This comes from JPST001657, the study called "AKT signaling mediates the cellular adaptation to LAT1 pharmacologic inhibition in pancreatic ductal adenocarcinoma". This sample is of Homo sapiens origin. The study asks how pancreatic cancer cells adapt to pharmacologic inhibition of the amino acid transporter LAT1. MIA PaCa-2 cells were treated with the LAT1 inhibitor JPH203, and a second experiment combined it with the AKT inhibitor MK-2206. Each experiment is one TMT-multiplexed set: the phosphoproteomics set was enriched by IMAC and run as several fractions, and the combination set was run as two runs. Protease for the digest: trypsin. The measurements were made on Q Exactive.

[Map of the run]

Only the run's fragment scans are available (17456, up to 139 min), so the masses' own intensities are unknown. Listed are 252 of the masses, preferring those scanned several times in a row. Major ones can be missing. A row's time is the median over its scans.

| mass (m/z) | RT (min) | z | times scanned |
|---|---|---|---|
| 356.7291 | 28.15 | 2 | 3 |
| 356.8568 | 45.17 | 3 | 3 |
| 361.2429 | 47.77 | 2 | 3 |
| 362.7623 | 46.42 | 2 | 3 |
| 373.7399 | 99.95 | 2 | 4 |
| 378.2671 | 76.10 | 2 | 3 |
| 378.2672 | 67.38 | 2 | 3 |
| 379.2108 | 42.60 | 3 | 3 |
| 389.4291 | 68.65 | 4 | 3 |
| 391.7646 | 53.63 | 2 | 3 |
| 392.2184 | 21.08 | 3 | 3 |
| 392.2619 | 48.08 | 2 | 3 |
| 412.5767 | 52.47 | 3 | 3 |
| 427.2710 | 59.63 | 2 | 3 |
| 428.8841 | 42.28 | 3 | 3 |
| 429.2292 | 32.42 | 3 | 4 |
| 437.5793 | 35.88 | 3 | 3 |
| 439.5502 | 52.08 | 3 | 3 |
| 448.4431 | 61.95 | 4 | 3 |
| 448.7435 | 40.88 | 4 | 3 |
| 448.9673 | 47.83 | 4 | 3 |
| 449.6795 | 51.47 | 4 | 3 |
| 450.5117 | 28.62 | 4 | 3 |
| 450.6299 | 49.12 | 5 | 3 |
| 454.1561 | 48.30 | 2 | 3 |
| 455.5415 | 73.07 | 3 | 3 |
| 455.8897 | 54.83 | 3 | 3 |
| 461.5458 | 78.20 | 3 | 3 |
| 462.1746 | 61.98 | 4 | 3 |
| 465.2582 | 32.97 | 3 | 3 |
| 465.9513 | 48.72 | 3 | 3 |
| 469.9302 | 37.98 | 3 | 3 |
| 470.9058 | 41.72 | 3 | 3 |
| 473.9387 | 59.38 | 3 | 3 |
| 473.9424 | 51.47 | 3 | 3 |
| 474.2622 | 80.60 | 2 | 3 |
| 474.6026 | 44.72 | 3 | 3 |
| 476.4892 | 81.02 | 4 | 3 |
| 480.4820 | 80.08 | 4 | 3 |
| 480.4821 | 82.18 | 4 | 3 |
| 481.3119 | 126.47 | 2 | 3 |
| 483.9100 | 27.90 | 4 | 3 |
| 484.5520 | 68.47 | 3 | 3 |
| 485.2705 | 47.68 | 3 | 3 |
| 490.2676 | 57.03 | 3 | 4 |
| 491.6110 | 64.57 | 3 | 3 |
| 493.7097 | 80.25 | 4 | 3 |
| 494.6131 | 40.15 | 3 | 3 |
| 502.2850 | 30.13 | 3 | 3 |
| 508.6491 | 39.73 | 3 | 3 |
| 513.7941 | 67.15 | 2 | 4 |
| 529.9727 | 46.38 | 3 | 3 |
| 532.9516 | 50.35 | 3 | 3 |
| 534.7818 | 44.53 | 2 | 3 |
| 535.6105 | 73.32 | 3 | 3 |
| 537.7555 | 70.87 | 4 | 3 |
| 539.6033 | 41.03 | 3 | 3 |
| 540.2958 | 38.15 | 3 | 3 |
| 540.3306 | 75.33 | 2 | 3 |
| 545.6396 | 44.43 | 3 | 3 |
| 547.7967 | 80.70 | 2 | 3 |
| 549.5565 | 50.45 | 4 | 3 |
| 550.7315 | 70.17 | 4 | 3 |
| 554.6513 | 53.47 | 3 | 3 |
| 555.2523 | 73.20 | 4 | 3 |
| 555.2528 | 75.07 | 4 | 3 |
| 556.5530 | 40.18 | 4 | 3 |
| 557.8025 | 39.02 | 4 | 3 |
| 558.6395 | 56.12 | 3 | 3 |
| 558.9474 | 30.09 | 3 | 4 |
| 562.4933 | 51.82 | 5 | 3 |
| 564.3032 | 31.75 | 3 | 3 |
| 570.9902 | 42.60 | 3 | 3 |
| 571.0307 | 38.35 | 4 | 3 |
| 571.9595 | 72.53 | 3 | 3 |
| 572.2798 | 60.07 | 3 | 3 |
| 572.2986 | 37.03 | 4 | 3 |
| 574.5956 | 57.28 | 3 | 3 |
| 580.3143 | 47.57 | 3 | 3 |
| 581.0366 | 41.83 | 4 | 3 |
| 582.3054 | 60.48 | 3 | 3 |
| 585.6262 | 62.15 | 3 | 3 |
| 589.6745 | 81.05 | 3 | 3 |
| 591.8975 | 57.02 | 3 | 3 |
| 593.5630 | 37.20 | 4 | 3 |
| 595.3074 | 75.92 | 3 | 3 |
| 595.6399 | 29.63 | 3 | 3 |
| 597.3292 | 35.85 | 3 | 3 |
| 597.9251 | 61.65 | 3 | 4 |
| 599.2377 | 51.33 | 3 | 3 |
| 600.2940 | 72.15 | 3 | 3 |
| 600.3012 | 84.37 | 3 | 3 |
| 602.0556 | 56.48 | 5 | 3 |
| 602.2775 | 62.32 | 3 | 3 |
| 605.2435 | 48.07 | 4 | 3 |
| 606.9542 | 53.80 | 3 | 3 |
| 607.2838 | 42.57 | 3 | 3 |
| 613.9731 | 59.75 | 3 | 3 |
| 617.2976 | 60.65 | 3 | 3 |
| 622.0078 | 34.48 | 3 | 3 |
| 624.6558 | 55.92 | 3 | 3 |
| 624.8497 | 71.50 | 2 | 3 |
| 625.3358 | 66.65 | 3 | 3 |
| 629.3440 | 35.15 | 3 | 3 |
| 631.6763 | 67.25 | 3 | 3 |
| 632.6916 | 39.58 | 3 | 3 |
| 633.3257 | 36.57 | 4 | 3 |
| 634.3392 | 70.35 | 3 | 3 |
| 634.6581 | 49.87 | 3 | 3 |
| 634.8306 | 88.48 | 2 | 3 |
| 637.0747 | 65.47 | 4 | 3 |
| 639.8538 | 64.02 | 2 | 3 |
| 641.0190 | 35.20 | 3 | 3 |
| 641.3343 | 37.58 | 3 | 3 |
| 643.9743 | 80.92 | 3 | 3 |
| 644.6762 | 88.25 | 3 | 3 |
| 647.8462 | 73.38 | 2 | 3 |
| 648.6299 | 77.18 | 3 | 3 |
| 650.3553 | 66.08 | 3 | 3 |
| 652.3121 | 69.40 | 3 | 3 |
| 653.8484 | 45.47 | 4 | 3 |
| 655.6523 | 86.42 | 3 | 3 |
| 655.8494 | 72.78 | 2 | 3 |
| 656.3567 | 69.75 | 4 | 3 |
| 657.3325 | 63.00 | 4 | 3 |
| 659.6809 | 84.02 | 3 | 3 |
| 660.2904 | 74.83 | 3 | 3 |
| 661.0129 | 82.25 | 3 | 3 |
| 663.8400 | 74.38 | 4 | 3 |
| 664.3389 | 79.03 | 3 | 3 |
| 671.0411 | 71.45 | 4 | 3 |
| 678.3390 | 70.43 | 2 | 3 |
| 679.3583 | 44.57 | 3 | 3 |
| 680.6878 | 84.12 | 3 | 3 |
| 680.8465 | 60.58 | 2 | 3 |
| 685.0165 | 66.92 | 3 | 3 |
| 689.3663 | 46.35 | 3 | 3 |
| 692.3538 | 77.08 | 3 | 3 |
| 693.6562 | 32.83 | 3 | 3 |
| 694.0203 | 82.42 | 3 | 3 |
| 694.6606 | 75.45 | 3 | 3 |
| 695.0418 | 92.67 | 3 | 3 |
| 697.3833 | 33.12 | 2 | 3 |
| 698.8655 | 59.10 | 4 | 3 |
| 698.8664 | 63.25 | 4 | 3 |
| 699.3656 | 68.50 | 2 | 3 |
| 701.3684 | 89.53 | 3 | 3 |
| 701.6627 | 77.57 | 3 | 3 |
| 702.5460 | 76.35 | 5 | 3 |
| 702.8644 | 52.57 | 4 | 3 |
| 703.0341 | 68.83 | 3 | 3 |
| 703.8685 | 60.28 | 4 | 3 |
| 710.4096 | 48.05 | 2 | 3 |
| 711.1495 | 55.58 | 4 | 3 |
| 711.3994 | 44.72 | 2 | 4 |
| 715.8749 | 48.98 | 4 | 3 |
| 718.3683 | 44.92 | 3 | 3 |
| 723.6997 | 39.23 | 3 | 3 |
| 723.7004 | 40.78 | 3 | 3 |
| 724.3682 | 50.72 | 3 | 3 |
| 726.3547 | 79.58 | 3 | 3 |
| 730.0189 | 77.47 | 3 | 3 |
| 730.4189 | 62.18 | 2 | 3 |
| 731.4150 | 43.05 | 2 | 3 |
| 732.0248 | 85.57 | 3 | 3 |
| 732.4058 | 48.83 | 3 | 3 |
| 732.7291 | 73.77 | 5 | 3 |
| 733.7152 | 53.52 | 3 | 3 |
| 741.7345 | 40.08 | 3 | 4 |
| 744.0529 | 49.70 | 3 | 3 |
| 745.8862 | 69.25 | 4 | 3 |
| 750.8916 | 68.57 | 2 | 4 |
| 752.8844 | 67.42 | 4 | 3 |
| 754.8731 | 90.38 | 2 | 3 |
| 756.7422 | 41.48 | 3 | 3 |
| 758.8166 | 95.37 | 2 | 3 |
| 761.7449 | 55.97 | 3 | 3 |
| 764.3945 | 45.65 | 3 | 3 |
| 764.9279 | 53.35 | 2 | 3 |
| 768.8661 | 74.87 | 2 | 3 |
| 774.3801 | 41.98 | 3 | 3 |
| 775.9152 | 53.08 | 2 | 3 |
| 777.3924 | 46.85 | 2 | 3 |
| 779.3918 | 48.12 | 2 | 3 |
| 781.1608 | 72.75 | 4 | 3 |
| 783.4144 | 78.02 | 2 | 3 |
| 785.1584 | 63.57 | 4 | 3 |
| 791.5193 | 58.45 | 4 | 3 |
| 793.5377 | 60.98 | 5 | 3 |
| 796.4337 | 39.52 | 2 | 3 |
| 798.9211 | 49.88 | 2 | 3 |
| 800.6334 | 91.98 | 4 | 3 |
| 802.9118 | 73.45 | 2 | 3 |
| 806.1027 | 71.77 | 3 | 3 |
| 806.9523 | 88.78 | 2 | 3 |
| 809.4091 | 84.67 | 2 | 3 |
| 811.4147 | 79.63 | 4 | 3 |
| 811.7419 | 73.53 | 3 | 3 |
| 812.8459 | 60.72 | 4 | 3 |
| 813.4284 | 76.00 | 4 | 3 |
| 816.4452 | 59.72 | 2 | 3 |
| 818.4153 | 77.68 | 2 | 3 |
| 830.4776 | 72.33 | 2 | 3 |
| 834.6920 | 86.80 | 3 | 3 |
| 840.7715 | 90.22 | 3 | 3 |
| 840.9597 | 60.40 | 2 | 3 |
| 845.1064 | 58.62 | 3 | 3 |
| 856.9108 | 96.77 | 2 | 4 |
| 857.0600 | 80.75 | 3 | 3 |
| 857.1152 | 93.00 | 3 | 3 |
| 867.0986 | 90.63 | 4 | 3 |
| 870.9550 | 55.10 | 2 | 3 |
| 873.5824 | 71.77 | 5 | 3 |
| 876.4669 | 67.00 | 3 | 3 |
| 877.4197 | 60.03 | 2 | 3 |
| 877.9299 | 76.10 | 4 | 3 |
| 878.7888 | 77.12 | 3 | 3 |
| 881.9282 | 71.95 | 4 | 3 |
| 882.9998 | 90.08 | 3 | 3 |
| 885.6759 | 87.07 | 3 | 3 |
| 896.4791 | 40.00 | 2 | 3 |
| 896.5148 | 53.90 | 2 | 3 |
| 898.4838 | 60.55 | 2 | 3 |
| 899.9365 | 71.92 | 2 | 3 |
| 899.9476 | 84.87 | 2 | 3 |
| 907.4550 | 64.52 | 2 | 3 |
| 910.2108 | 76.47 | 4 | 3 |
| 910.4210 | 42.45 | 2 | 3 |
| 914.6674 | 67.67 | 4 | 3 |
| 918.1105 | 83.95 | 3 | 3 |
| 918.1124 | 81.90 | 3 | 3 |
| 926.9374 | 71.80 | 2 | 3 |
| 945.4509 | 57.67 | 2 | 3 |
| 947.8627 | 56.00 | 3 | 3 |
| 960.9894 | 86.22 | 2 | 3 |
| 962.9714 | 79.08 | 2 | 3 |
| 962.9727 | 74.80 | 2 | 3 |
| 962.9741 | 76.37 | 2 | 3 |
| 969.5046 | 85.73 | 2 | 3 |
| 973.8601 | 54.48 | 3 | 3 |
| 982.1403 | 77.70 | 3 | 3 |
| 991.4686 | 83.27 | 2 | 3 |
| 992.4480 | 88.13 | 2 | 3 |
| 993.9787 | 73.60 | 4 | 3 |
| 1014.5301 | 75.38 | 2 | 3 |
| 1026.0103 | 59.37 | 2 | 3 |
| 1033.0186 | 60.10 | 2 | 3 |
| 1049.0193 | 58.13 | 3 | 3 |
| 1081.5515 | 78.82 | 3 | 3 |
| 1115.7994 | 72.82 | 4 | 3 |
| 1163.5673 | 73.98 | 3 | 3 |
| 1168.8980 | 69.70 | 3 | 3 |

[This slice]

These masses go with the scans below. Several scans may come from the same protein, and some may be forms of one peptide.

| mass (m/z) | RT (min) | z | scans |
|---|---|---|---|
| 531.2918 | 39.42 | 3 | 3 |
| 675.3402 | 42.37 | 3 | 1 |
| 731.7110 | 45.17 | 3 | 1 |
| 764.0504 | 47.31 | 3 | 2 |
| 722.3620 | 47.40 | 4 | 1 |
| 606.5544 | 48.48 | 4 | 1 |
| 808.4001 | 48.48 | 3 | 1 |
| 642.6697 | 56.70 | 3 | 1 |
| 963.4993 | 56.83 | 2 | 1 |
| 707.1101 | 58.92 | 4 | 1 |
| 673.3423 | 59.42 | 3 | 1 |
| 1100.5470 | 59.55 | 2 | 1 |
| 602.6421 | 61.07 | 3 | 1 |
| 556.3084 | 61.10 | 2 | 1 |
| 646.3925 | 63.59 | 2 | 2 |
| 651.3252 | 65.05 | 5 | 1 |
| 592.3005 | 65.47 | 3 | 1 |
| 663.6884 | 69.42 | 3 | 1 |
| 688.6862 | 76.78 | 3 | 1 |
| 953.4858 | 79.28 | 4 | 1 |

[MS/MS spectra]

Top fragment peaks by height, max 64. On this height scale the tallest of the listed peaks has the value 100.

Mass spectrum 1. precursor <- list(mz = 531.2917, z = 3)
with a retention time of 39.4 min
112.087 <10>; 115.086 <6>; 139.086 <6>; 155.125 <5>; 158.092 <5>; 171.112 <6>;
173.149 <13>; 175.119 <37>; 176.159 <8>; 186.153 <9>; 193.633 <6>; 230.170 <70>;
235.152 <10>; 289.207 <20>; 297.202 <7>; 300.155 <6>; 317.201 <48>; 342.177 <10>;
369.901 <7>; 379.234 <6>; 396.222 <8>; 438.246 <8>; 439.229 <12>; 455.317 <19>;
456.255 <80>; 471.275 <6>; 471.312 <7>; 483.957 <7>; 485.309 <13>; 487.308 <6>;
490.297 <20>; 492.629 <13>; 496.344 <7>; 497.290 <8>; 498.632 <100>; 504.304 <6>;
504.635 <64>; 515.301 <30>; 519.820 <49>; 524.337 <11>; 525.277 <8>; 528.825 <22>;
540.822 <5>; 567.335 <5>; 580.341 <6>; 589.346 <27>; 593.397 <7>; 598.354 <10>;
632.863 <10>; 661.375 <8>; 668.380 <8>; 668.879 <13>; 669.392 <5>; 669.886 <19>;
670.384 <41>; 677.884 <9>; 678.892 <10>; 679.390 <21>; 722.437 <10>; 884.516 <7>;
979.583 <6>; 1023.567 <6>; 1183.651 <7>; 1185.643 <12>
Fragment assignments: 175.12 is y1 | 456.26 is y4 | 317.20 is b1 | 515.30 is b3 | 485.31 is b5++ | 158.09 is y1-NH3 | 342.18 is y3-NH3 | 438.25 is y4-H2O | 439.23 is y4-NH3 | 525.28 is y5-H3PO4 | 979.58 is y7-H3PO4 | 490.30 is y7-H3PO4++ | 540.82 is y8-H3PO4++ | 589.35 is y9-H3PO4++ | 497.29 is b3-H2O | 519.82 is b6-H3PO4++ | 289.21 is a1 | 487.31 is a3 | 498.63 is prec-H3PO4+++ | 455.32 is internal-PK(+229.16) | 112.09 is immonium R-NH3 | 230.17 is intact tag
Possible identities:
- (+229.16)-SPTPK(+229.16)S(+79.97)PPSR (99%)
Protein: Alpha-parvin (PARVA, Q9NVD7)

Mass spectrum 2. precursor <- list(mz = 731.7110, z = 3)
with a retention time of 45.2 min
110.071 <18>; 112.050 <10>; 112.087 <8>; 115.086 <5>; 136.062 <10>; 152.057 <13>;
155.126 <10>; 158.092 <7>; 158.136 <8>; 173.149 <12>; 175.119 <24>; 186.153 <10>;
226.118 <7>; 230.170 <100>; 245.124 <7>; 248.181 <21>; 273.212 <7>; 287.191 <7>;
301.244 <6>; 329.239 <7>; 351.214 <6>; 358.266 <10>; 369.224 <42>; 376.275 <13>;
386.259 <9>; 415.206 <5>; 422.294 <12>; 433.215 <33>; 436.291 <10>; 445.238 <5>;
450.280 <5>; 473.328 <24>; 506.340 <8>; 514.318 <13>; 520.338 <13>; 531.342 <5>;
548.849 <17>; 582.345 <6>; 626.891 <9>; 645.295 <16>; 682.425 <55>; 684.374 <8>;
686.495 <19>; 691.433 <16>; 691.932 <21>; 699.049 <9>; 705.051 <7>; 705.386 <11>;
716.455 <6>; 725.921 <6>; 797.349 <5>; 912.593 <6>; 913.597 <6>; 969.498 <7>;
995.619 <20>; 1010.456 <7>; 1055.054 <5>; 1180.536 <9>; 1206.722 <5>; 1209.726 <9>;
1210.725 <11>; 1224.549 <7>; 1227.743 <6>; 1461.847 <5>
Fragment assignments: 175.12 is y1 | 433.22 is y4 | 645.30 is y6 | 287.19 is b1 | 386.26 is b2 | 514.32 is b3 | 436.29 is b4++ | 520.34 is b6++ | 548.85 is b7++ | 158.09 is y1-NH3 | 245.12 is y2-NH3 | 415.21 is y4-H2O | 1224.55 is y13-H3PO4 | 725.92 is b11-H3PO4++ | 358.27 is a2 | 699.05 is prec-H3PO4+++ | 226.12 is internal-PAG | 112.09 is immonium R-NH3 | 230.17 is intact tag
Possible identities:
- (+229.16)-GVQK(+229.16)PAGPSTS(+79.97)PDGNSR (70%)
- (+229.16)-GVQK(+229.16)PAGPST(+79.97)SPDGNSR (10%)
- (+229.16)-GVQK(+229.16)PAGPS(+79.97)TSPDGNSR (10%)
Protein: Inactive tyrosine-protein kinase PRAG1 (PRAG1, Q86YV5)

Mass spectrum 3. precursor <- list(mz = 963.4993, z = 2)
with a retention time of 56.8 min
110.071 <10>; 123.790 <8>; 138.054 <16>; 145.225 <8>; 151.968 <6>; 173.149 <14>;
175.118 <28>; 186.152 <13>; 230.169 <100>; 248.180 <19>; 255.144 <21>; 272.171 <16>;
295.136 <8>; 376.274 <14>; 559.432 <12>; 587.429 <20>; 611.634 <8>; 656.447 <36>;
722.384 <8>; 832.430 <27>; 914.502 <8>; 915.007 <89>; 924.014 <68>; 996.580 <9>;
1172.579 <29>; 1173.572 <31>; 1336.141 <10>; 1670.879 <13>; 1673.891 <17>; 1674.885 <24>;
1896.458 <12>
Fragment assignments: 175.12 is y1 | 272.17 is y2 | 832.43 is y7 | 1172.58 is y11 | 587.43 is b1 | 255.14 is y2-NH3 | 656.45 is b2-H3PO4 | 996.58 is b6-H3PO4 | 722.38 is b10-H3PO4++ | 559.43 is a1 | 914.50 is prec-H3PO4++ | 230.17 is intact tag
Possible identities:
- (+229.16)-K(+229.16)S(+79.97)PGADVTC(+57.02)SLPR (99%)
Protein: Autophagy-related protein 2 homolog B (ATG2B, Q96BY7)

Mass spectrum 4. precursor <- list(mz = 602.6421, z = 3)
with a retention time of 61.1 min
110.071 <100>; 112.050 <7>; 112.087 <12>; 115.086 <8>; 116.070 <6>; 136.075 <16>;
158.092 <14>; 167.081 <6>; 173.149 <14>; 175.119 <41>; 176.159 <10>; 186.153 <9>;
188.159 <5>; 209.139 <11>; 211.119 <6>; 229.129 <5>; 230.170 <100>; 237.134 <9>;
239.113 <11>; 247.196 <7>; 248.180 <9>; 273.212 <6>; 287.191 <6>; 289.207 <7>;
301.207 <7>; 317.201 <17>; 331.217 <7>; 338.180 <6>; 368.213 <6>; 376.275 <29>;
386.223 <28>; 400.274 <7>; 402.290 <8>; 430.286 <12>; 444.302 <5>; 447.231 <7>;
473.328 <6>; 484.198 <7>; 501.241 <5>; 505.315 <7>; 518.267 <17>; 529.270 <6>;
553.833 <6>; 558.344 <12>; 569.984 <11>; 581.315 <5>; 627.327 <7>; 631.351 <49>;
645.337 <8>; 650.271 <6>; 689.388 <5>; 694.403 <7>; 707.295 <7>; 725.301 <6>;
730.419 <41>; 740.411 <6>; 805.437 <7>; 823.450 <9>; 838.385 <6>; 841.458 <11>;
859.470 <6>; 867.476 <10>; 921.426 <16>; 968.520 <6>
Fragment assignments: 175.12 is y1 | 447.23 is y4 | 518.27 is y5 | 631.35 is y6 | 730.42 is y7 | 867.48 is y8 | 968.52 is y9 | 317.20 is b1 | 484.20 is b2 | 725.30 is b5 | 838.39 is b6 | 158.09 is y1-NH3 | 229.13 is y2-NH3 | 501.24 is y5-NH3 | 386.22 is b2-H3PO4 | 650.27 is b4-H2O | 627.33 is b5-H3PO4 | 707.30 is b5-H2O | 740.41 is b6-H3PO4 | 841.46 is b7-H3PO4 | 921.43 is b7-H2O | 289.21 is a1 | 569.98 is prec-H3PO4+++ | 209.14 is internal-HV-CO | 211.12 is internal-TH-CO | 237.13 is internal-HV | 239.11 is internal-TH | 338.18 is internal-THV | 110.07 is immonium H | 112.09 is immonium R-NH3 | 230.17 is intact tag
Possible identities:
- (+229.16)-SS(+79.97)PSGITHVIASNAR (98%)
Protein: SMC5-SMC6 complex localization factor protein 1 (SLF1, Q9BQI6)

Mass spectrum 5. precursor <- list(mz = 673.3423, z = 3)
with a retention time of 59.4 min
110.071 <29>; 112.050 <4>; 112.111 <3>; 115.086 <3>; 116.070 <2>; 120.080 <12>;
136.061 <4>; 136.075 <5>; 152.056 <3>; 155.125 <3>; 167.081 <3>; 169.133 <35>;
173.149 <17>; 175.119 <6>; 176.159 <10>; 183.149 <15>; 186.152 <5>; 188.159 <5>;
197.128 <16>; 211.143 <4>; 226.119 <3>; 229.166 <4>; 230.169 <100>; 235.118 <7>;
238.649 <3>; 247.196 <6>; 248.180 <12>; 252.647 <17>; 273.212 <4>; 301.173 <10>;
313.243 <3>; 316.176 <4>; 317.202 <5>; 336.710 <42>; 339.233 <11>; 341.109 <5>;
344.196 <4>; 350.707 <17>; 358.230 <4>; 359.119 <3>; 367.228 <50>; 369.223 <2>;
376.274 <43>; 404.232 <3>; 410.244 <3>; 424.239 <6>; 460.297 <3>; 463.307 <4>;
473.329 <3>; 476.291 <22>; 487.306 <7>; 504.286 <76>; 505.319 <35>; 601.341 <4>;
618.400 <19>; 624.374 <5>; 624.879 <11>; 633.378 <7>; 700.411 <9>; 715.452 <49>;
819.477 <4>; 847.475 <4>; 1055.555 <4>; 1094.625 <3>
Fragment assignments: 376.27 is y1 | 505.32 is y2 | 618.40 is y3 | 715.45 is y4 | 358.23 is y4++ | 367.23 is b1 | 504.29 is b2 | 252.65 is b2++ | 601.34 is b3 | 301.17 is b3++ | 700.41 is b4 | 350.71 is b4++ | 847.48 is b5 | 424.24 is b5++ | 487.31 is y2-H2O | 339.23 is a1 | 476.29 is a2 | 819.48 is a5 | 169.13 is internal-PV-CO | 183.15 is internal-PL-CO | 197.13 is internal-PV | 211.14 is internal-PL | 235.12 is internal-HP | 344.20 is internal-PVF | 110.07 is immonium H | 120.08 is immonium F | 230.17 is intact tag
Possible identities:
- (+229.16)-HHPVFS(+79.97)SSDPLEK(+229.16) (35%)
- (+229.16)-HHPVFSS(+79.97)SDPLEK(+229.16) (35%)
- (+229.16)-HHPVFSSS(+79.97)DPLEK(+229.16) (30%)
Protein: Inactive tyrosine-protein kinase PRAG1 (PRAG1, Q86YV5)

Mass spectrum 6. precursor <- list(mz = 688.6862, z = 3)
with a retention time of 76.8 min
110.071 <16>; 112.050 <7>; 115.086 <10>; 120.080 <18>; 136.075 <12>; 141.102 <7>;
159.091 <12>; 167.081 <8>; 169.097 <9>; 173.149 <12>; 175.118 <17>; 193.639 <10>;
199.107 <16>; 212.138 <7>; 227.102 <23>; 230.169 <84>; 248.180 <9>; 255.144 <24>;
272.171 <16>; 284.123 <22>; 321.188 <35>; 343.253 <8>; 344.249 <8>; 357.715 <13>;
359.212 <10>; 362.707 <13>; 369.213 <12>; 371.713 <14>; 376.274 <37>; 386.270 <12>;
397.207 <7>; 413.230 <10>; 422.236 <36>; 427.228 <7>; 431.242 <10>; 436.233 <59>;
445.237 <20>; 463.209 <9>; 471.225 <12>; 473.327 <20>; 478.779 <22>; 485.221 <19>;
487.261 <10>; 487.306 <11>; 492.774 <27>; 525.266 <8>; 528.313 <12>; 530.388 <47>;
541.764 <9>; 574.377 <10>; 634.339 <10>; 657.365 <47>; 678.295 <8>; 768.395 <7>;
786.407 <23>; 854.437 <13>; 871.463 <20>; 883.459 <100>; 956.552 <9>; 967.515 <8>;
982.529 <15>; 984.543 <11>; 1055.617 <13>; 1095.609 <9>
Fragment assignments: 175.12 is y1 | 272.17 is y2 | 487.26 is y4 | 657.37 is y6 | 786.41 is y7 | 883.46 is y8 | 982.53 is y9 | 1095.61 is y10 | 386.27 is b1 | 193.64 is b1++ | 485.22 is b5++ | 541.76 is b6++ | 255.14 is y2-NH3 | 768.40 is y7-H2O | 321.19 is b3-H3PO4++ | 371.71 is b4-H3PO4++ | 871.46 is b5-H3PO4 | 436.23 is b5-H3PO4++ | 984.54 is b6-H3PO4 | 492.77 is b6-H3PO4++ | 199.11 is internal-PE-CO | 227.10 is internal-PE | 284.12 is internal-PEG | 397.21 is internal-PEGL | 525.27 is internal-PEGLQ | 159.09 is immonium W | 230.17 is intact tag
Possible identities:
- (+229.16)-RWS(+79.97)TELVPEGLQSPR (90%)
- (+229.16)-RWST(+79.97)ELVPEGLQSPR (5%)
Protein: Unconventional myosin-IXa (MYO9A, B2RTY4)

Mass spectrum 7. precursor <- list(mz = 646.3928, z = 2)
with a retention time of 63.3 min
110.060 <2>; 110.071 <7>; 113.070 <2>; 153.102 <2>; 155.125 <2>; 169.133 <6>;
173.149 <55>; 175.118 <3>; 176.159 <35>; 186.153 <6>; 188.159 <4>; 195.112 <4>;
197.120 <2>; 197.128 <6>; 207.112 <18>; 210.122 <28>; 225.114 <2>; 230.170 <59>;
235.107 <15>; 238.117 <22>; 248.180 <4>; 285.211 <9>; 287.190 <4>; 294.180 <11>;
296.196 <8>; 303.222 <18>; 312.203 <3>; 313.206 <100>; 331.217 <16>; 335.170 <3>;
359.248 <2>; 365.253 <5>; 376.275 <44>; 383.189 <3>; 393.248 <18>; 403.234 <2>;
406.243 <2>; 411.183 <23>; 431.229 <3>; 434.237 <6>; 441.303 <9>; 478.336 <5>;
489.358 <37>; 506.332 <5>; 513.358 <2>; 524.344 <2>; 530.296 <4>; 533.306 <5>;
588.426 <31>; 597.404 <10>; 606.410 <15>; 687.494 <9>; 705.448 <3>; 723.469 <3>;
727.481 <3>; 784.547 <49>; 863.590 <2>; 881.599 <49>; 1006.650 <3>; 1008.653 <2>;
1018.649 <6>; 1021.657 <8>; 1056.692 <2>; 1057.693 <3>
Fragment assignments: 376.28 is y1 | 489.36 is y2 | 588.43 is y3 | 687.49 is y4 | 784.55 is y5 | 881.60 is y6 | 441.30 is y6++ | 411.18 is b1 | 359.25 is y1-NH3 | 705.45 is b5-H3PO4 | 383.19 is a1 | 597.40 is prec-H3PO4++ | 294.18 is internal-PPV | 296.20 is internal-PVV | 393.25 is internal-PPVV | 506.33 is internal-PPVVI | 230.17 is intact tag
Possible identities:
- (+229.16)-T(+79.97)PPVVIK(+229.16) (99%)
Protein: Synapse-associated protein 1 (SYAP1, Q96A49)

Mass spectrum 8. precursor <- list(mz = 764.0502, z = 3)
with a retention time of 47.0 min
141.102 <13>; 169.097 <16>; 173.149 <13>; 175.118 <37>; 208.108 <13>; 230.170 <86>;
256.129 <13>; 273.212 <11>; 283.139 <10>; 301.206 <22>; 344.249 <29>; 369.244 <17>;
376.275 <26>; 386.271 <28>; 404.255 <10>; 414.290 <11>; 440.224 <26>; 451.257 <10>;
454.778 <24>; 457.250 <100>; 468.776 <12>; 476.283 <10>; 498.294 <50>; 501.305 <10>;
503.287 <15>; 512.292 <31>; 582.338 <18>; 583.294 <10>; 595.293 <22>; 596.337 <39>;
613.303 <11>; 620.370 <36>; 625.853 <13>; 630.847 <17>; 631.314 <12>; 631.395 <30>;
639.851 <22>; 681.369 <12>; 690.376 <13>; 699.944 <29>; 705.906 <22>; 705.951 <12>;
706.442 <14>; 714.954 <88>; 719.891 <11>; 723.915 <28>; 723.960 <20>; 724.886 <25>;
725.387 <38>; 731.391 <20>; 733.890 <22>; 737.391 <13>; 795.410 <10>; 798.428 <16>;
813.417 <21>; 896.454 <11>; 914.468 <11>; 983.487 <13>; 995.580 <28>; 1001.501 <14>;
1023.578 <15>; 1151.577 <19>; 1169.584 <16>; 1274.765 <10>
Fragment assignments: 175.12 is y1 | 457.25 is y4 | 386.27 is b1 | 468.78 is b7++ | 1023.58 is b8 | 512.29 is b8++ | 596.34 is b10++ | 639.85 is b11++ | 690.38 is b12++ | 733.89 is b13++ | 440.22 is y4-NH3 | 613.30 is y6-H3PO4 | 813.42 is y8-H3PO4 | 914.47 is y9-H3PO4 | 1001.50 is y10-H3PO4 | 1169.58 is y12-H3PO4 | 620.37 is b4-NH3 | 503.29 is b8-H2O++ | 630.85 is b11-H2O++ | 681.37 is b12-H2O++ | 724.89 is b13-H2O++ | 995.58 is a8 | 731.39 is prec-H3PO4+++ | 141.10 is internal-PA-CO | 169.10 is internal-PA | 256.13 is internal-GPT | 283.14 is internal-PGQ | 230.17 is intact tag | 725.39 is b13-H2O++ isotope
Possible identities:
- (+229.16)-RPPGPTTSPASTSLSS(+79.97)PGQR (55%)
- (+229.16)-RPPGPTTSPASTS(+79.97)LSSPGQR (35%)
- (+229.16)-RPPGPTTSPASTSLS(+79.97)SPGQR (5%)
Protein: 1-phosphatidylinositol 4,5-bisphosphate phosphodiesterase beta-3 (PLCB3, Q01970)

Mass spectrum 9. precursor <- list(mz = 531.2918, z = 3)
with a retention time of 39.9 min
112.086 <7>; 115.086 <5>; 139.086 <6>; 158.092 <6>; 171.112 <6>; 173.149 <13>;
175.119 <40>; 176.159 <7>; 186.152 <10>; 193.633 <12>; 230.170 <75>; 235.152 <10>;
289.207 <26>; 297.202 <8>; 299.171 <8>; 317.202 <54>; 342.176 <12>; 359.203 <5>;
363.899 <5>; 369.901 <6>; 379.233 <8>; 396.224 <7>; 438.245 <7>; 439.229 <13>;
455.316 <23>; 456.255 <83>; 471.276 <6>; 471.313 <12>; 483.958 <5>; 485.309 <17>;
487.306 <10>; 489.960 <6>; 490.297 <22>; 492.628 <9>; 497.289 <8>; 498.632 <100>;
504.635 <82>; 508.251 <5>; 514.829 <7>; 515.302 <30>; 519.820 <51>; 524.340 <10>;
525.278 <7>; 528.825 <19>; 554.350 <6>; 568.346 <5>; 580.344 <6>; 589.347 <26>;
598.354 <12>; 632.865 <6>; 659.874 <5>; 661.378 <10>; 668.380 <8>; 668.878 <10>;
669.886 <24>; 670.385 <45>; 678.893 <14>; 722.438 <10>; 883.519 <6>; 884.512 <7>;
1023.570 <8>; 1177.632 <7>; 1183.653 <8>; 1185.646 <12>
The same precursor as scan 1. Recurring here: that scan's b1, b3, b5++, y1 and y4.
Fragment assignments: 175.12 is y1 | 359.20 is y3 | 456.26 is y4 | 317.20 is b1 | 515.30 is b3 | 485.31 is b5++ | 158.09 is y1-NH3 | 342.18 is y3-NH3 | 438.25 is y4-H2O | 439.23 is y4-NH3 | 525.28 is y5-H3PO4 | 490.30 is y7-H3PO4++ | 589.35 is y9-H3PO4++ | 497.29 is b3-H2O | 519.82 is b6-H3PO4++ | 568.35 is b7-H3PO4++ | 289.21 is a1 | 487.31 is a3 | 498.63 is prec-H3PO4+++ | 455.32 is internal-PK(+229.16) | 112.09 is immonium R-NH3 | 230.17 is intact tag
Possible identities:
- (+229.16)-SPTPK(+229.16)S(+79.97)PPSR (99%)
Protein: Alpha-parvin (PARVA, Q9NVD7)

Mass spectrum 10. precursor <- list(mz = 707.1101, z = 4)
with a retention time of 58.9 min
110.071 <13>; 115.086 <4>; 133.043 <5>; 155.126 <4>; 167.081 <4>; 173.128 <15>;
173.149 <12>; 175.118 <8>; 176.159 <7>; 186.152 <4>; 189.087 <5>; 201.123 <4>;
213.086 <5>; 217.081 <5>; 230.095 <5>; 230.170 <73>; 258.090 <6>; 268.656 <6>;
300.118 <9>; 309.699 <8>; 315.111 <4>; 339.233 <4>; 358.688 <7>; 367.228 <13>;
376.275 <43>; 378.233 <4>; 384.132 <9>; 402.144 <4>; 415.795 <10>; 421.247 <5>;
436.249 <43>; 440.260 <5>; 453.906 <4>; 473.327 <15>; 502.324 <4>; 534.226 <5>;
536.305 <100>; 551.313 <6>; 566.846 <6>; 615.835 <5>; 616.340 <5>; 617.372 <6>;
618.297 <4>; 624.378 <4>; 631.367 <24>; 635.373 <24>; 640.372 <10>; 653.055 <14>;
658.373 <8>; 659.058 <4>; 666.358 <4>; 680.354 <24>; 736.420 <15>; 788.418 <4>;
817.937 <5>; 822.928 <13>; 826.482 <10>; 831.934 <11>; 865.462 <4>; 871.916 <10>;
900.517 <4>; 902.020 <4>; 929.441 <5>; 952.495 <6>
Fragment assignments: 376.28 is y1 | 536.31 is y2 | 268.66 is y2++ | 635.37 is y3 | 736.42 is y4 | 865.46 is y5 | 952.50 is y6 | 367.23 is b1 | 534.23 is b2 | 551.31 is b5++ | 615.84 is b6++ | 680.35 is b7++ | 453.91 is b7+++ | 436.25 is b2-H3PO4 | 502.32 is b5-H3PO4++ | 566.85 is b6-H3PO4++ | 631.37 is b7-H3PO4++ | 788.42 is b10-H3PO4++ | 831.93 is b11-H3PO4++ | 871.92 is b11-H2O++ | 339.23 is a1 | 173.13 is internal-SL-CO | 189.09 is internal-SE-CO | 201.12 is internal-SL | 217.08 is internal-SE | 230.10 is internal-PC(+57.02)-CO | 258.09 is internal-PC(+57.02) | 315.11 is internal-PC(+57.02)G | 402.14 is internal-PC(+57.02)GS | 826.48 is internal-PIK(+229.16)EE | 110.07 is immonium H | 133.04 is immonium C(cam) | 230.17 is intact tag | 616.34 is b6++ isotope
Possible identities:
- (+229.16)-HS(+79.97)PIK(+229.16)EEPC(+57.02)GSLSETVC(+57.02)K(+229.16) (99%)
Protein: Male-specific lethal 1 homolog (MSL1, Q68DK7)

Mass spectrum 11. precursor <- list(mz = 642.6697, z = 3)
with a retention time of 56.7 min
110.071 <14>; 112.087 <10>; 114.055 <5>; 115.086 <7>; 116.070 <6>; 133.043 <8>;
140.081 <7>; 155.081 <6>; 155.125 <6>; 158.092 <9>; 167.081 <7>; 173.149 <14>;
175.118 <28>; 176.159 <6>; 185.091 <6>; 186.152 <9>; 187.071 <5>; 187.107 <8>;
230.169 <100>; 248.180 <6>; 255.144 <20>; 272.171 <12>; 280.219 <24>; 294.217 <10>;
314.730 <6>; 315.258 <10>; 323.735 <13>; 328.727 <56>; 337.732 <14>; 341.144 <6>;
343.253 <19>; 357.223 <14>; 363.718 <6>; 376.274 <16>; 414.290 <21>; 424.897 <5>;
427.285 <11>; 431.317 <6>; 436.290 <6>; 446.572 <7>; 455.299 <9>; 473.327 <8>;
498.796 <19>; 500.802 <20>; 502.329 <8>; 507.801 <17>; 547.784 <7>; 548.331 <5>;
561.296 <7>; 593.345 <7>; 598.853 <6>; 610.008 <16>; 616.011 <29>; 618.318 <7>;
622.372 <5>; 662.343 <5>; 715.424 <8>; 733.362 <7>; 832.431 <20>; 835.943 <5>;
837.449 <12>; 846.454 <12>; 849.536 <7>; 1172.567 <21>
Same neutral mass as scan 3, in a different charge state and at about the same time. Recurring here: scan 3's y1, y2, y7 and y11.
Fragment assignments: 175.12 is y1 | 272.17 is y2 | 733.36 is y6 | 832.43 is y7 | 1172.57 is y11 | 294.22 is b1++ | 547.78 is b6++ | 158.09 is y1-NH3 | 255.14 is y2-NH3 | 328.73 is b2-H3PO4++ | 498.80 is b6-H3PO4++ | 548.33 is b7-H3PO4++ | 598.85 is b8-H3PO4++ | 610.01 is prec-H3PO4+++ | 341.14 is internal-PGAD | 112.09 is immonium R-NH3 | 133.04 is immonium C(cam) | 230.17 is intact tag
Possible identities:
- (+229.16)-K(+229.16)S(+79.97)PGADVTC(+57.02)SLPR (99%)
Protein: Autophagy-related protein 2 homolog B (ATG2B, Q96BY7)

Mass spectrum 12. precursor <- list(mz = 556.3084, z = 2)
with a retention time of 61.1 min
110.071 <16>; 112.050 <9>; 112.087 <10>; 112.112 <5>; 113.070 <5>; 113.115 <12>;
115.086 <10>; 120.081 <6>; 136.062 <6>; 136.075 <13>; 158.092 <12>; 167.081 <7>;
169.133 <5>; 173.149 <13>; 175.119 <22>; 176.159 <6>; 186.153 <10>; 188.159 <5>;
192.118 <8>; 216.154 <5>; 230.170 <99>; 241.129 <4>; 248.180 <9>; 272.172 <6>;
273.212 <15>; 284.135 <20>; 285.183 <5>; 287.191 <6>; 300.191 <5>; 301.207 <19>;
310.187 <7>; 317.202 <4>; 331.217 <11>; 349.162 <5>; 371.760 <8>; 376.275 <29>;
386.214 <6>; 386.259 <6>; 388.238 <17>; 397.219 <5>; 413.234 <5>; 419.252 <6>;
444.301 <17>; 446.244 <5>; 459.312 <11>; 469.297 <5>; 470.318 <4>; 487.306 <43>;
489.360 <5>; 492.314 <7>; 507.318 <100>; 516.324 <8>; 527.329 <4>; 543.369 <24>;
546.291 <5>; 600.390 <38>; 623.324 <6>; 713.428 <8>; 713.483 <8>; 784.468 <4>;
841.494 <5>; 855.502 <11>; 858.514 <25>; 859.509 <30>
Fragment assignments: 175.12 is y1 | 301.21 is b1 | 388.24 is b2 | 487.31 is b3 | 600.39 is b4 | 158.09 is y1-NH3 | 527.33 is y5-H3PO4 | 713.43 is y7-H3PO4 | 469.30 is b3-H2O | 273.21 is a1 | 459.31 is a3 | 507.32 is prec-H3PO4++ | 300.19 is internal-SVL | 112.09 is immonium R-NH3 | 230.17 is intact tag
Possible identities:
- (+229.16)-ASVLLGS(+79.97)R (99%)
Protein: Nuclear pore complex protein Nup93 (NUP93, Q8N1F7)

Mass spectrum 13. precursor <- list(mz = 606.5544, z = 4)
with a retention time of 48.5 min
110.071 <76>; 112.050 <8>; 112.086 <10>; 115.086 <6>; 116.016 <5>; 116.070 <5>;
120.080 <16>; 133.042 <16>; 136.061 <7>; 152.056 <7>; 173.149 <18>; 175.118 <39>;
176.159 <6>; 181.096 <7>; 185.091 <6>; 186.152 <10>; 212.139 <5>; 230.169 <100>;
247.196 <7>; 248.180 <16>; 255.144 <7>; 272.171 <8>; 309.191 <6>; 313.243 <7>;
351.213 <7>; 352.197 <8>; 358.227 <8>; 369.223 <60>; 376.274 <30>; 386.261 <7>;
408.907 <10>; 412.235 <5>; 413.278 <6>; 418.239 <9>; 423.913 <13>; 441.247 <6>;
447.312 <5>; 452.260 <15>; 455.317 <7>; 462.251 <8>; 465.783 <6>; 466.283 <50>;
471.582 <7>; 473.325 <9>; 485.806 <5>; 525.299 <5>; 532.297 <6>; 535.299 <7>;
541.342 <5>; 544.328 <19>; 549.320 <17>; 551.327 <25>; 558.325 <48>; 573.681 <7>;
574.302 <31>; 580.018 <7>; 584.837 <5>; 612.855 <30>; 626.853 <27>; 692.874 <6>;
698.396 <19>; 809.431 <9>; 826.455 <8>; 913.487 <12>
Fragment assignments: 175.12 is y1 | 272.17 is y2 | 369.22 is y3 | 358.23 is b1 | 574.30 is b3 | 466.28 is b4++ | 558.33 is b6++ | 626.85 is b7++ | 418.24 is b7+++ | 471.58 is b8+++ | 255.14 is y2-NH3 | 351.21 is y3-H2O | 352.20 is y3-NH3 | 452.26 is y4-H3PO4 | 551.33 is y5-H3PO4 | 698.40 is y6-H3PO4 | 826.46 is y7-H3PO4 | 913.49 is y8-H3PO4 | 549.32 is b6-H2O++ | 185.09 is internal-PS | 455.32 is internal-K(+229.16)P | 110.07 is immonium H | 112.09 is immonium R-NH3 | 120.08 is immonium F | 133.04 is immonium C(cam) | 230.17 is intact tag
Possible identities:
- (+229.16)-QTDK(+229.16)PSHC(+57.02)SQFVT(+79.97)PPR (99%)
Protein: Isoform 3 of Kinesin-like protein KIF1B (KIF1B, O60333-3)

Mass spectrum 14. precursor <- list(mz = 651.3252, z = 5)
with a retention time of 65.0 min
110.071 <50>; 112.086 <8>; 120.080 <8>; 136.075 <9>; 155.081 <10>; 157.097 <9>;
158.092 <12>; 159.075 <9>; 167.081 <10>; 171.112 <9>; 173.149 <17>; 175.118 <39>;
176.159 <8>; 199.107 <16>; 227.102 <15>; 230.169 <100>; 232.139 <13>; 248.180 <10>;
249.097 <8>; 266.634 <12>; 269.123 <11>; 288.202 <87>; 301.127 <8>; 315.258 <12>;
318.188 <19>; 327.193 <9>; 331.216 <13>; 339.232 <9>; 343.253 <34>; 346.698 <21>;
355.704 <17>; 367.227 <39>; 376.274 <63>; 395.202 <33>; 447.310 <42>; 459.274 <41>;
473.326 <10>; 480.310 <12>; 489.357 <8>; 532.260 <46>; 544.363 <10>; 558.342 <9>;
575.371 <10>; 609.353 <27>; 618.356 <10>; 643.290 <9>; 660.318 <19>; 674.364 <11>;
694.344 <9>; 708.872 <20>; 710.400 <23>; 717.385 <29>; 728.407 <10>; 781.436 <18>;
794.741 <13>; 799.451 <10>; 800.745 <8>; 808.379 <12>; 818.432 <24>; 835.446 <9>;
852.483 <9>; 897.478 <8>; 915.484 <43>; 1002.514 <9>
Fragment assignments: 175.12 is y1 | 232.14 is y2 | 395.20 is y3 | 532.26 is y4 | 266.63 is y4++ | 660.32 is y5 | 367.23 is b1 | 480.31 is b2 | 609.35 is b3 | 835.45 is b5 | 674.36 is b10++ | 694.34 is b16+++ | 158.09 is y1-NH3 | 643.29 is y5-NH3 | 708.87 is b11-H3PO4++ | 339.23 is a1 | 269.12 is internal-PGN | 110.07 is immonium H | 112.09 is immonium R-NH3 | 136.08 is immonium Y | 230.17 is intact tag
Possible identities:
- (+229.16)-HIEPELAGRDS(+79.97)PIRAEMPGNLQHYGR (90%)
Protein: Vacuolar fusion protein CCZ1 homolog (CCZ1, P86791)

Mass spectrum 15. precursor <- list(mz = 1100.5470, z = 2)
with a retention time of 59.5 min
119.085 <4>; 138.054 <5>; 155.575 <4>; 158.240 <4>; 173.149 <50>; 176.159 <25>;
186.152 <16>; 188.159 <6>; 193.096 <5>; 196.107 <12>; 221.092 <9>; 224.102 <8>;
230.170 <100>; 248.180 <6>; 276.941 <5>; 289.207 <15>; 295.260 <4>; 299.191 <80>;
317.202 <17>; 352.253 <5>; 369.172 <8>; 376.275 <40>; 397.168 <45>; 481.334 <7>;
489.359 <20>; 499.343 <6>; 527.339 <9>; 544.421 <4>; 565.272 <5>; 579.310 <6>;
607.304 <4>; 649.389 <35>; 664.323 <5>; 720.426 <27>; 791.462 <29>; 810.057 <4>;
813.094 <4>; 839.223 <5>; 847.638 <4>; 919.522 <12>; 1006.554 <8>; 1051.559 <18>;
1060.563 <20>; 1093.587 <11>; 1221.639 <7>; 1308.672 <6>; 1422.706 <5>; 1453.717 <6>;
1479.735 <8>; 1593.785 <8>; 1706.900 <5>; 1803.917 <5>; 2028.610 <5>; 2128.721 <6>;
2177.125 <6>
Fragment assignments: 376.28 is y1 | 489.36 is y2 | 649.39 is y3 | 720.43 is y4 | 791.46 is y5 | 919.52 is y6 | 1006.55 is y7 | 1093.59 is y8 | 1221.64 is y10 | 1308.67 is y11 | 1422.71 is y13 | 1479.74 is y14 | 1593.79 is y16 | 1803.92 is y18 | 397.17 is b1 | 607.30 is b3 | 664.32 is b4 | 1453.72 is b16-H3PO4 | 369.17 is a1 | 579.31 is a3 | 1051.56 is prec-H3PO4++ | 230.17 is intact tag
Possible identities:
- (+229.16)-S(+79.97)PLGGGGGSGASSQAAC(+57.02)LK(+229.16) (99%)
Protein: Male-specific lethal 1 homolog (MSL1, Q68DK7)

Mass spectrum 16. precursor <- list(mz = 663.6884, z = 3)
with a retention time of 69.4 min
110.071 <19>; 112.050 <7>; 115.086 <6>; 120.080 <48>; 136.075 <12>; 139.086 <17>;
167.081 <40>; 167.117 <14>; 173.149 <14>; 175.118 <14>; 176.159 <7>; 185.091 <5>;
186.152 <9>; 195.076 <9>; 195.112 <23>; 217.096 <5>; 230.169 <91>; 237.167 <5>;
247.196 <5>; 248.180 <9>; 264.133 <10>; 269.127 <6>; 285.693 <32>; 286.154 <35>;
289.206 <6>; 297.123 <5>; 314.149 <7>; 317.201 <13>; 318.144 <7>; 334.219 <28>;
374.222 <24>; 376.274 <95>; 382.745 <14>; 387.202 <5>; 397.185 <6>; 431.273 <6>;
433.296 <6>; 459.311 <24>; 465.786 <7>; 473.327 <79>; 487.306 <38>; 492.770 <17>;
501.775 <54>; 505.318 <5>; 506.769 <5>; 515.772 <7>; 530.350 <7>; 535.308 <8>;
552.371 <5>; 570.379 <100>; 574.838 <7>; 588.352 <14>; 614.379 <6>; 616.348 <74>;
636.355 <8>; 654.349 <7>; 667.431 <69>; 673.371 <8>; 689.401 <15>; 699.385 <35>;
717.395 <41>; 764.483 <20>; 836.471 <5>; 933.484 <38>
Fragment assignments: 376.27 is y1 | 473.33 is y2 | 237.17 is y2++ | 570.38 is y3 | 285.69 is y3++ | 667.43 is y4 | 334.22 is y4++ | 764.48 is y5 | 382.75 is y5++ | 431.27 is y6++ | 317.20 is b1 | 374.22 is b2 | 487.31 is b3 | 616.35 is b4 | 717.40 is b5 | 552.37 is y3-H2O | 699.39 is b5-H2O | 933.48 is b7-H3PO4 | 289.21 is a1 | 459.31 is a3 | 588.35 is a4 | 689.40 is a5 | 167.12 is internal-PP-CO | 195.11 is internal-PP | 120.08 is immonium F | 230.17 is intact tag
Possible identities:
- (+229.16)-SGIETFS(+79.97)PPPPPPK(+229.16) (99%)
Protein: Inactive tyrosine-protein kinase PRAG1 (PRAG1, Q86YV5)

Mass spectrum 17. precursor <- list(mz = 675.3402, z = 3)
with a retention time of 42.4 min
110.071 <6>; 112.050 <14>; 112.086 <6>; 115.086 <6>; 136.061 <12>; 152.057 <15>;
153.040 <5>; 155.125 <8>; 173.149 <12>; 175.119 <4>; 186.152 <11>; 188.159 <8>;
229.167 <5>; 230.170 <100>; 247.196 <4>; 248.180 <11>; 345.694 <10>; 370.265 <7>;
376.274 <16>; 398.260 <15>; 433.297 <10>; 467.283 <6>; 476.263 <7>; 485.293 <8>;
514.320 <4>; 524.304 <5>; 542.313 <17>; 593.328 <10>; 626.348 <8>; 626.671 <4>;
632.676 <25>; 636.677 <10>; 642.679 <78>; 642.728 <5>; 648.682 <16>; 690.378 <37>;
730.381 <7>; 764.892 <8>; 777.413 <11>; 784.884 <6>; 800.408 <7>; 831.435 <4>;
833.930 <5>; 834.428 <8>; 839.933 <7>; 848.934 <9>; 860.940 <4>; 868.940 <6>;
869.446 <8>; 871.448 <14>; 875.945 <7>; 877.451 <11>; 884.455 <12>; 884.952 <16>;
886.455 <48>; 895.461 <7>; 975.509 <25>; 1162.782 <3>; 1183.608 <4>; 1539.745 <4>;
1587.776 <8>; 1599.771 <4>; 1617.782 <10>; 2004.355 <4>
Fragment assignments: 376.27 is y1 | 433.30 is y2 | 593.33 is y3 | 690.38 is y4 | 345.69 is y4++ | 777.41 is y5 | 975.51 is y7 | 398.26 is b2 | 485.29 is b3 | 542.31 is b4 | 764.89 is y13-H3PO4++ | 800.41 is y14-H3PO4++ | 467.28 is b3-H2O | 524.30 is b4-H2O | 476.26 is b8-H3PO4++ | 370.27 is a2 | 514.32 is a4 | 642.68 is prec-H3PO4+++ | 112.09 is immonium R-NH3 | 230.17 is intact tag
Possible identities:
- (+229.16)-PASGPS(+79.97)SRPTSPC(+57.02)GK(+229.16) (60%)
- (+229.16)-PASGPSS(+79.97)RPTSPC(+57.02)GK(+229.16) (35%)
Protein: Nuclear factor of activated T-cells, cytoplasmic 3 (NFATC3, Q12968)

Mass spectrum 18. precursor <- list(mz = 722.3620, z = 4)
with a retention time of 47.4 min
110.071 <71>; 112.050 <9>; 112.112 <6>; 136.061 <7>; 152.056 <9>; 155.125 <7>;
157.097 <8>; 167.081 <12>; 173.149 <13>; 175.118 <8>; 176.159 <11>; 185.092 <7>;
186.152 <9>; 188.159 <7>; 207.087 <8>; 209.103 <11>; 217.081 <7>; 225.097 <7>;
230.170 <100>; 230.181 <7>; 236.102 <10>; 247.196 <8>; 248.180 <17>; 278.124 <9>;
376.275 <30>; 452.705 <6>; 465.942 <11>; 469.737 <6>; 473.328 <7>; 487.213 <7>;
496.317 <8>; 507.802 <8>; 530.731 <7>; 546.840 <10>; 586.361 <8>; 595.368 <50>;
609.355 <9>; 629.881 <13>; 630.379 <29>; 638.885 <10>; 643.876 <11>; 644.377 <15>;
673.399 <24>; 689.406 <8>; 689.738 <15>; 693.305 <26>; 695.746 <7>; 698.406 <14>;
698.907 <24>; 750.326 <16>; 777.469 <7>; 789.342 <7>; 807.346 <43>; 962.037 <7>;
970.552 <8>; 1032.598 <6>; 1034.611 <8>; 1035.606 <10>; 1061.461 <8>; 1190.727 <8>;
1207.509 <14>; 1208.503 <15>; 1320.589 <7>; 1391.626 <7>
Fragment assignments: 376.28 is y1 | 496.32 is y5++ | 546.84 is y6++ | 595.37 is y7++ | 693.31 is b4 | 750.33 is b5 | 807.35 is b6 | 1207.51 is b10 | 1320.59 is b11 | 1391.63 is b12 | 586.36 is y7-H2O++ | 629.88 is y8-H3PO4++ | 698.41 is y9-H3PO4++ | 789.34 is b6-H2O | 110.07 is immonium H | 230.17 is intact tag | 630.38 is y8-H3PO4++ isotope | 698.91 is y9-H3PO4++ isotope | 1208.50 is b10 isotope
Possible identities:
- (+229.16)-TC(+57.02)SDGGPSSELAHS(+79.97)PTNSGK(+229.16)K(+229.16) isolated at M+2 (98%)
Protein: Inactive tyrosine-protein kinase PRAG1 (PRAG1, Q86YV5)

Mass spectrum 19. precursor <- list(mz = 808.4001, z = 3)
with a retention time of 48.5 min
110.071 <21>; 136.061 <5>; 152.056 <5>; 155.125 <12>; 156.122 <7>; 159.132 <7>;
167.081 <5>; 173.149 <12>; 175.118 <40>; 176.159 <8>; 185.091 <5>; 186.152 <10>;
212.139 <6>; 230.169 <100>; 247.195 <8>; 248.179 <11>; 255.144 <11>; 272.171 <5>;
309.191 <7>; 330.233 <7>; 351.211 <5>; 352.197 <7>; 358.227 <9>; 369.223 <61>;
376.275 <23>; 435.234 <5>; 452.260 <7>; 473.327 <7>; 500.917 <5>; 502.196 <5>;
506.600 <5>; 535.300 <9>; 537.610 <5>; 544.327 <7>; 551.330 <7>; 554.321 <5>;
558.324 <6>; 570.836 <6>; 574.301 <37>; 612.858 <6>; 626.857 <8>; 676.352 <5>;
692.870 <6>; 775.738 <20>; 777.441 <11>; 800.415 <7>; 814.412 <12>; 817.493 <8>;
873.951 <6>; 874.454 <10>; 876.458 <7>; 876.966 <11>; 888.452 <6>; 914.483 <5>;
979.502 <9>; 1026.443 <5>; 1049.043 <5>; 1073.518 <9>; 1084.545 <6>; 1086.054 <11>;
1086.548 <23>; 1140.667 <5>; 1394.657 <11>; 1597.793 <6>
Same neutral mass as scan 13, at another charge and at about the same time. Shared peaks include that scan's b1, b3, b6++, b7++, y1, y2 and y3.
Fragment assignments: 175.12 is y1 | 272.17 is y2 | 369.22 is y3 | 358.23 is b1 | 574.30 is b3 | 558.32 is b6++ | 626.86 is b7++ | 814.41 is b10++ | 255.14 is y2-NH3 | 351.21 is y3-H2O | 352.20 is y3-NH3 | 452.26 is y4-H3PO4 | 551.33 is y5-H3PO4 | 1073.52 is y9-H3PO4 | 1394.66 is y12-H3PO4 | 876.46 is y13-H3PO4++ | 330.23 is a1 | 775.74 is prec-H3PO4+++ | 110.07 is immonium H | 230.17 is intact tag | 876.97 is y13-H3PO4++ isotope
Possible identities:
- (+229.16)-QTDK(+229.16)PSHC(+57.02)SQFVT(+79.97)PPR (99%)
Protein: Isoform 3 of Kinesin-like protein KIF1B (KIF1B, O60333-3)

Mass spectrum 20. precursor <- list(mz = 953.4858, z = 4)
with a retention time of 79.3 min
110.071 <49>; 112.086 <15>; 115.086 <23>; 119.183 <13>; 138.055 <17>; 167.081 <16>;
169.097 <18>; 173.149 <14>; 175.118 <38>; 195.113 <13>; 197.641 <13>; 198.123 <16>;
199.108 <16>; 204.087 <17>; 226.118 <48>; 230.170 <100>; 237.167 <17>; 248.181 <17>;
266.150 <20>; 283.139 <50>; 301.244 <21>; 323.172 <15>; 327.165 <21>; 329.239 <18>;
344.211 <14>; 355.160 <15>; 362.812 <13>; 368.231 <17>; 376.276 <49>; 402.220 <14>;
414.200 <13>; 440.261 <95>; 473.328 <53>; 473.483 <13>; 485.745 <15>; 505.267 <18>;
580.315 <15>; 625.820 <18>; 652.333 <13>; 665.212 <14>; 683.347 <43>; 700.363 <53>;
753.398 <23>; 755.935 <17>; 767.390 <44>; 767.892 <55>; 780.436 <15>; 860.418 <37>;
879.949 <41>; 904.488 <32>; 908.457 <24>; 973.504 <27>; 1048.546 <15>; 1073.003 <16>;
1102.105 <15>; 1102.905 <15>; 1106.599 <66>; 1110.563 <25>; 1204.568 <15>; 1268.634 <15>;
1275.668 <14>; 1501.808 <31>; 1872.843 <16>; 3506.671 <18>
Fragment assignments: 175.12 is y1 | 440.26 is y4 | 1204.57 is y11 | 329.24 is b1 | 860.42 is b6 | 973.50 is b7 | 1110.56 is b8 | 1268.63 is b10 | 683.35 is b11++ | 767.39 is b13++ | 879.95 is b15++ | 908.46 is b16++ | 580.32 is y6-H3PO4 | 780.44 is y8-H3PO4 | 1106.60 is y11-H3PO4 | 1501.81 is y15-H3PO4 | 625.82 is b10-H2O++ | 301.24 is a1 | 169.10 is internal-PA | 195.11 is internal-PP | 198.12 is internal-PQ-CO | 199.11 is internal-PT | 226.12 is internal-PQ | 266.15 is internal-PPA | 283.14 is internal-PQG | 323.17 is internal-GPPA | 327.17 is internal-PTQ | 414.20 is internal-PTQS | 110.07 is immonium H | 112.09 is immonium R-NH3 | 230.17 is intact tag | 767.89 is b13++ isotope
Possible identities:
- (+229.16)-VSGEEELHTGPPAPQGPLSVPQGLPTQSLAS(+79.97)PPAR (85%)
- anything else (15%)
Protein: Serine/threonine-protein phosphatase 6 regulatory subunit 1 (PPP6R1, Q9UPN7)

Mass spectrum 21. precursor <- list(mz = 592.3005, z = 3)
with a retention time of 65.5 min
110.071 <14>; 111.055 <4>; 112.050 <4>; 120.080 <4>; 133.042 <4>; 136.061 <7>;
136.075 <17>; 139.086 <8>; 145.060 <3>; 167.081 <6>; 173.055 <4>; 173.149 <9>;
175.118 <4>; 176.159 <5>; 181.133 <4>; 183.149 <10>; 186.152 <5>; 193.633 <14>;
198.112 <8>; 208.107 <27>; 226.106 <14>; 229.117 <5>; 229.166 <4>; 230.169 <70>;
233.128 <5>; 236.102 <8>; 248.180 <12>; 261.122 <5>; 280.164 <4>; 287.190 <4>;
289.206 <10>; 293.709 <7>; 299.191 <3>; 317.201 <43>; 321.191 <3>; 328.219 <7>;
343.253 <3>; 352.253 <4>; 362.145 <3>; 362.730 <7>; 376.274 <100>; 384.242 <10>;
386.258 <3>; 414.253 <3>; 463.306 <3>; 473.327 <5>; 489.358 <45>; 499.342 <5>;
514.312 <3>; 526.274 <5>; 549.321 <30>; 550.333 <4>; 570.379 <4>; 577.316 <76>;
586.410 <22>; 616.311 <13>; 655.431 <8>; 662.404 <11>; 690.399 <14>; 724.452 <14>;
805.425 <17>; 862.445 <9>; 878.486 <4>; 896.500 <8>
Fragment assignments: 376.27 is y1 | 489.36 is y2 | 586.41 is y3 | 293.71 is y3++ | 317.20 is b1 | 414.25 is b2 | 577.32 is b3 | 690.40 is b4 | 805.43 is b5 | 862.45 is b6 | 655.43 is y4-H3PO4 | 328.22 is y4-H3PO4++ | 289.21 is a1 | 386.26 is a2 | 549.32 is a3 | 662.40 is a4 | 145.06 is internal-DG-CO | 173.06 is internal-DG | 229.12 is internal-ID | 233.13 is internal-PY-CO | 261.12 is internal-PY | 133.04 is immonium C(cam) | 136.08 is immonium Y | 230.17 is intact tag
Possible identities:
- (+229.16)-SPYIDGC(+57.02)S(+79.97)PIK(+229.16) (99%)
Protein: Protein aurora borealis (BORA, Q6PGQ7)

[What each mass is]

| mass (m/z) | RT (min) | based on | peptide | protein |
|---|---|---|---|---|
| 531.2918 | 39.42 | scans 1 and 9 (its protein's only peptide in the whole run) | (+229.16)-SPTPK(+229.16)S(+79.97)PPSR | PARVA (rests on one peptide) |
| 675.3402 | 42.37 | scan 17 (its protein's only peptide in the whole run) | (+229.16)-PASGPS(+79.97)SRPTSPC(+57.02)GK(+229.16) (site uncertain) | NFATC3 (rests on one peptide) |
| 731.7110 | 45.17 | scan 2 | (+229.16)-GVQK(+229.16)PAGPSTS(+79.97)PDGNSR (site uncertain) | PRAG1 |
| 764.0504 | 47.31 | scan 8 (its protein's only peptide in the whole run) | (+229.16)-RPPGPTTSPASTSLSS(+79.97)PGQR (site uncertain) | PLCB3 (rests on one peptide) |
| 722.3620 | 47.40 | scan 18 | (+229.16)-TC(+57.02)SDGGPSSELAHS(+79.97)PTNSGK(+229.16)K(+229.16) isolated at M+2 | PRAG1 |
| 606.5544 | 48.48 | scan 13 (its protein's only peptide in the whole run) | (+229.16)-QTDK(+229.16)PSHC(+57.02)SQFVT(+79.97)PPR | KIF1B (rests on one peptide) |
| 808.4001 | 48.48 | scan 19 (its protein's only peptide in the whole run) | (+229.16)-QTDK(+229.16)PSHC(+57.02)SQFVT(+79.97)PPR | KIF1B (rests on one peptide) |
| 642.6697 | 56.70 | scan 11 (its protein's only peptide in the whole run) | (+229.16)-K(+229.16)S(+79.97)PGADVTC(+57.02)SLPR | ATG2B (rests on one peptide) |
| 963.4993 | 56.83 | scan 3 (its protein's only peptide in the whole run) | (+229.16)-K(+229.16)S(+79.97)PGADVTC(+57.02)SLPR | ATG2B (rests on one peptide) |
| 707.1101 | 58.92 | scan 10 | (+229.16)-HS(+79.97)PIK(+229.16)EEPC(+57.02)GSLSETVC(+57.02)K(+229.16) | MSL1 |
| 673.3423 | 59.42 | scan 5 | (+229.16)-HHPVFS(+79.97)SSDPLEK(+229.16) (site uncertain) | PRAG1 |
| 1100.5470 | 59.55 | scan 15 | (+229.16)-S(+79.97)PLGGGGGSGASSQAAC(+57.02)LK(+229.16) | MSL1 |
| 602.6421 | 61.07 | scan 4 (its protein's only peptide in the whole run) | (+229.16)-SS(+79.97)PSGITHVIASNAR | SLF1 (rests on one peptide) |
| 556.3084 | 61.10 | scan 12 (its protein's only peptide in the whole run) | (+229.16)-ASVLLGS(+79.97)R | NUP93 (rests on one peptide) |
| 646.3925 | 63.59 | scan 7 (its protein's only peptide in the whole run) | (+229.16)-T(+79.97)PPVVIK(+229.16) | SYAP1 (rests on one peptide) |
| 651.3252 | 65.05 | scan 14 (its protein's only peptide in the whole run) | (+229.16)-HIEPELAGRDS(+79.97)PIRAEMPGNLQHYGR | CCZ1 (rests on one peptide) |
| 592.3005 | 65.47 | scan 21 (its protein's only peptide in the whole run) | (+229.16)-SPYIDGC(+57.02)S(+79.97)PIK(+229.16) | BORA (rests on one peptide) |
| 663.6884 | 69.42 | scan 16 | (+229.16)-SGIETFS(+79.97)PPPPPPK(+229.16) | PRAG1 |
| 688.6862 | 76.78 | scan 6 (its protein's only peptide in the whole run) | (+229.16)-RWS(+79.97)TELVPEGLQSPR (site uncertain) | MYO9A (rests on one peptide) |
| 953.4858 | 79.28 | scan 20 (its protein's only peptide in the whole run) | (+229.16)-VSGEEELHTGPPAPQGPLSVPQGLPTQSLAS(+79.97)PPAR | PPP6R1 (rests on one peptide) |

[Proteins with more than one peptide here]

- Scans 2, 5, 16 and 18: 4 peptides of Inactive tyrosine-protein kinase PRAG1 (PRAG1, Q86YV5). These scans cover residues 138-154, 706-719, 769-789 and 872-884 of its 1406 residues.
- Scans 10 and 15: 2 peptides of Male-specific lethal 1 homolog (MSL1, Q68DK7). These scans cover residues 205-223 and 361-378 of its 614 residues.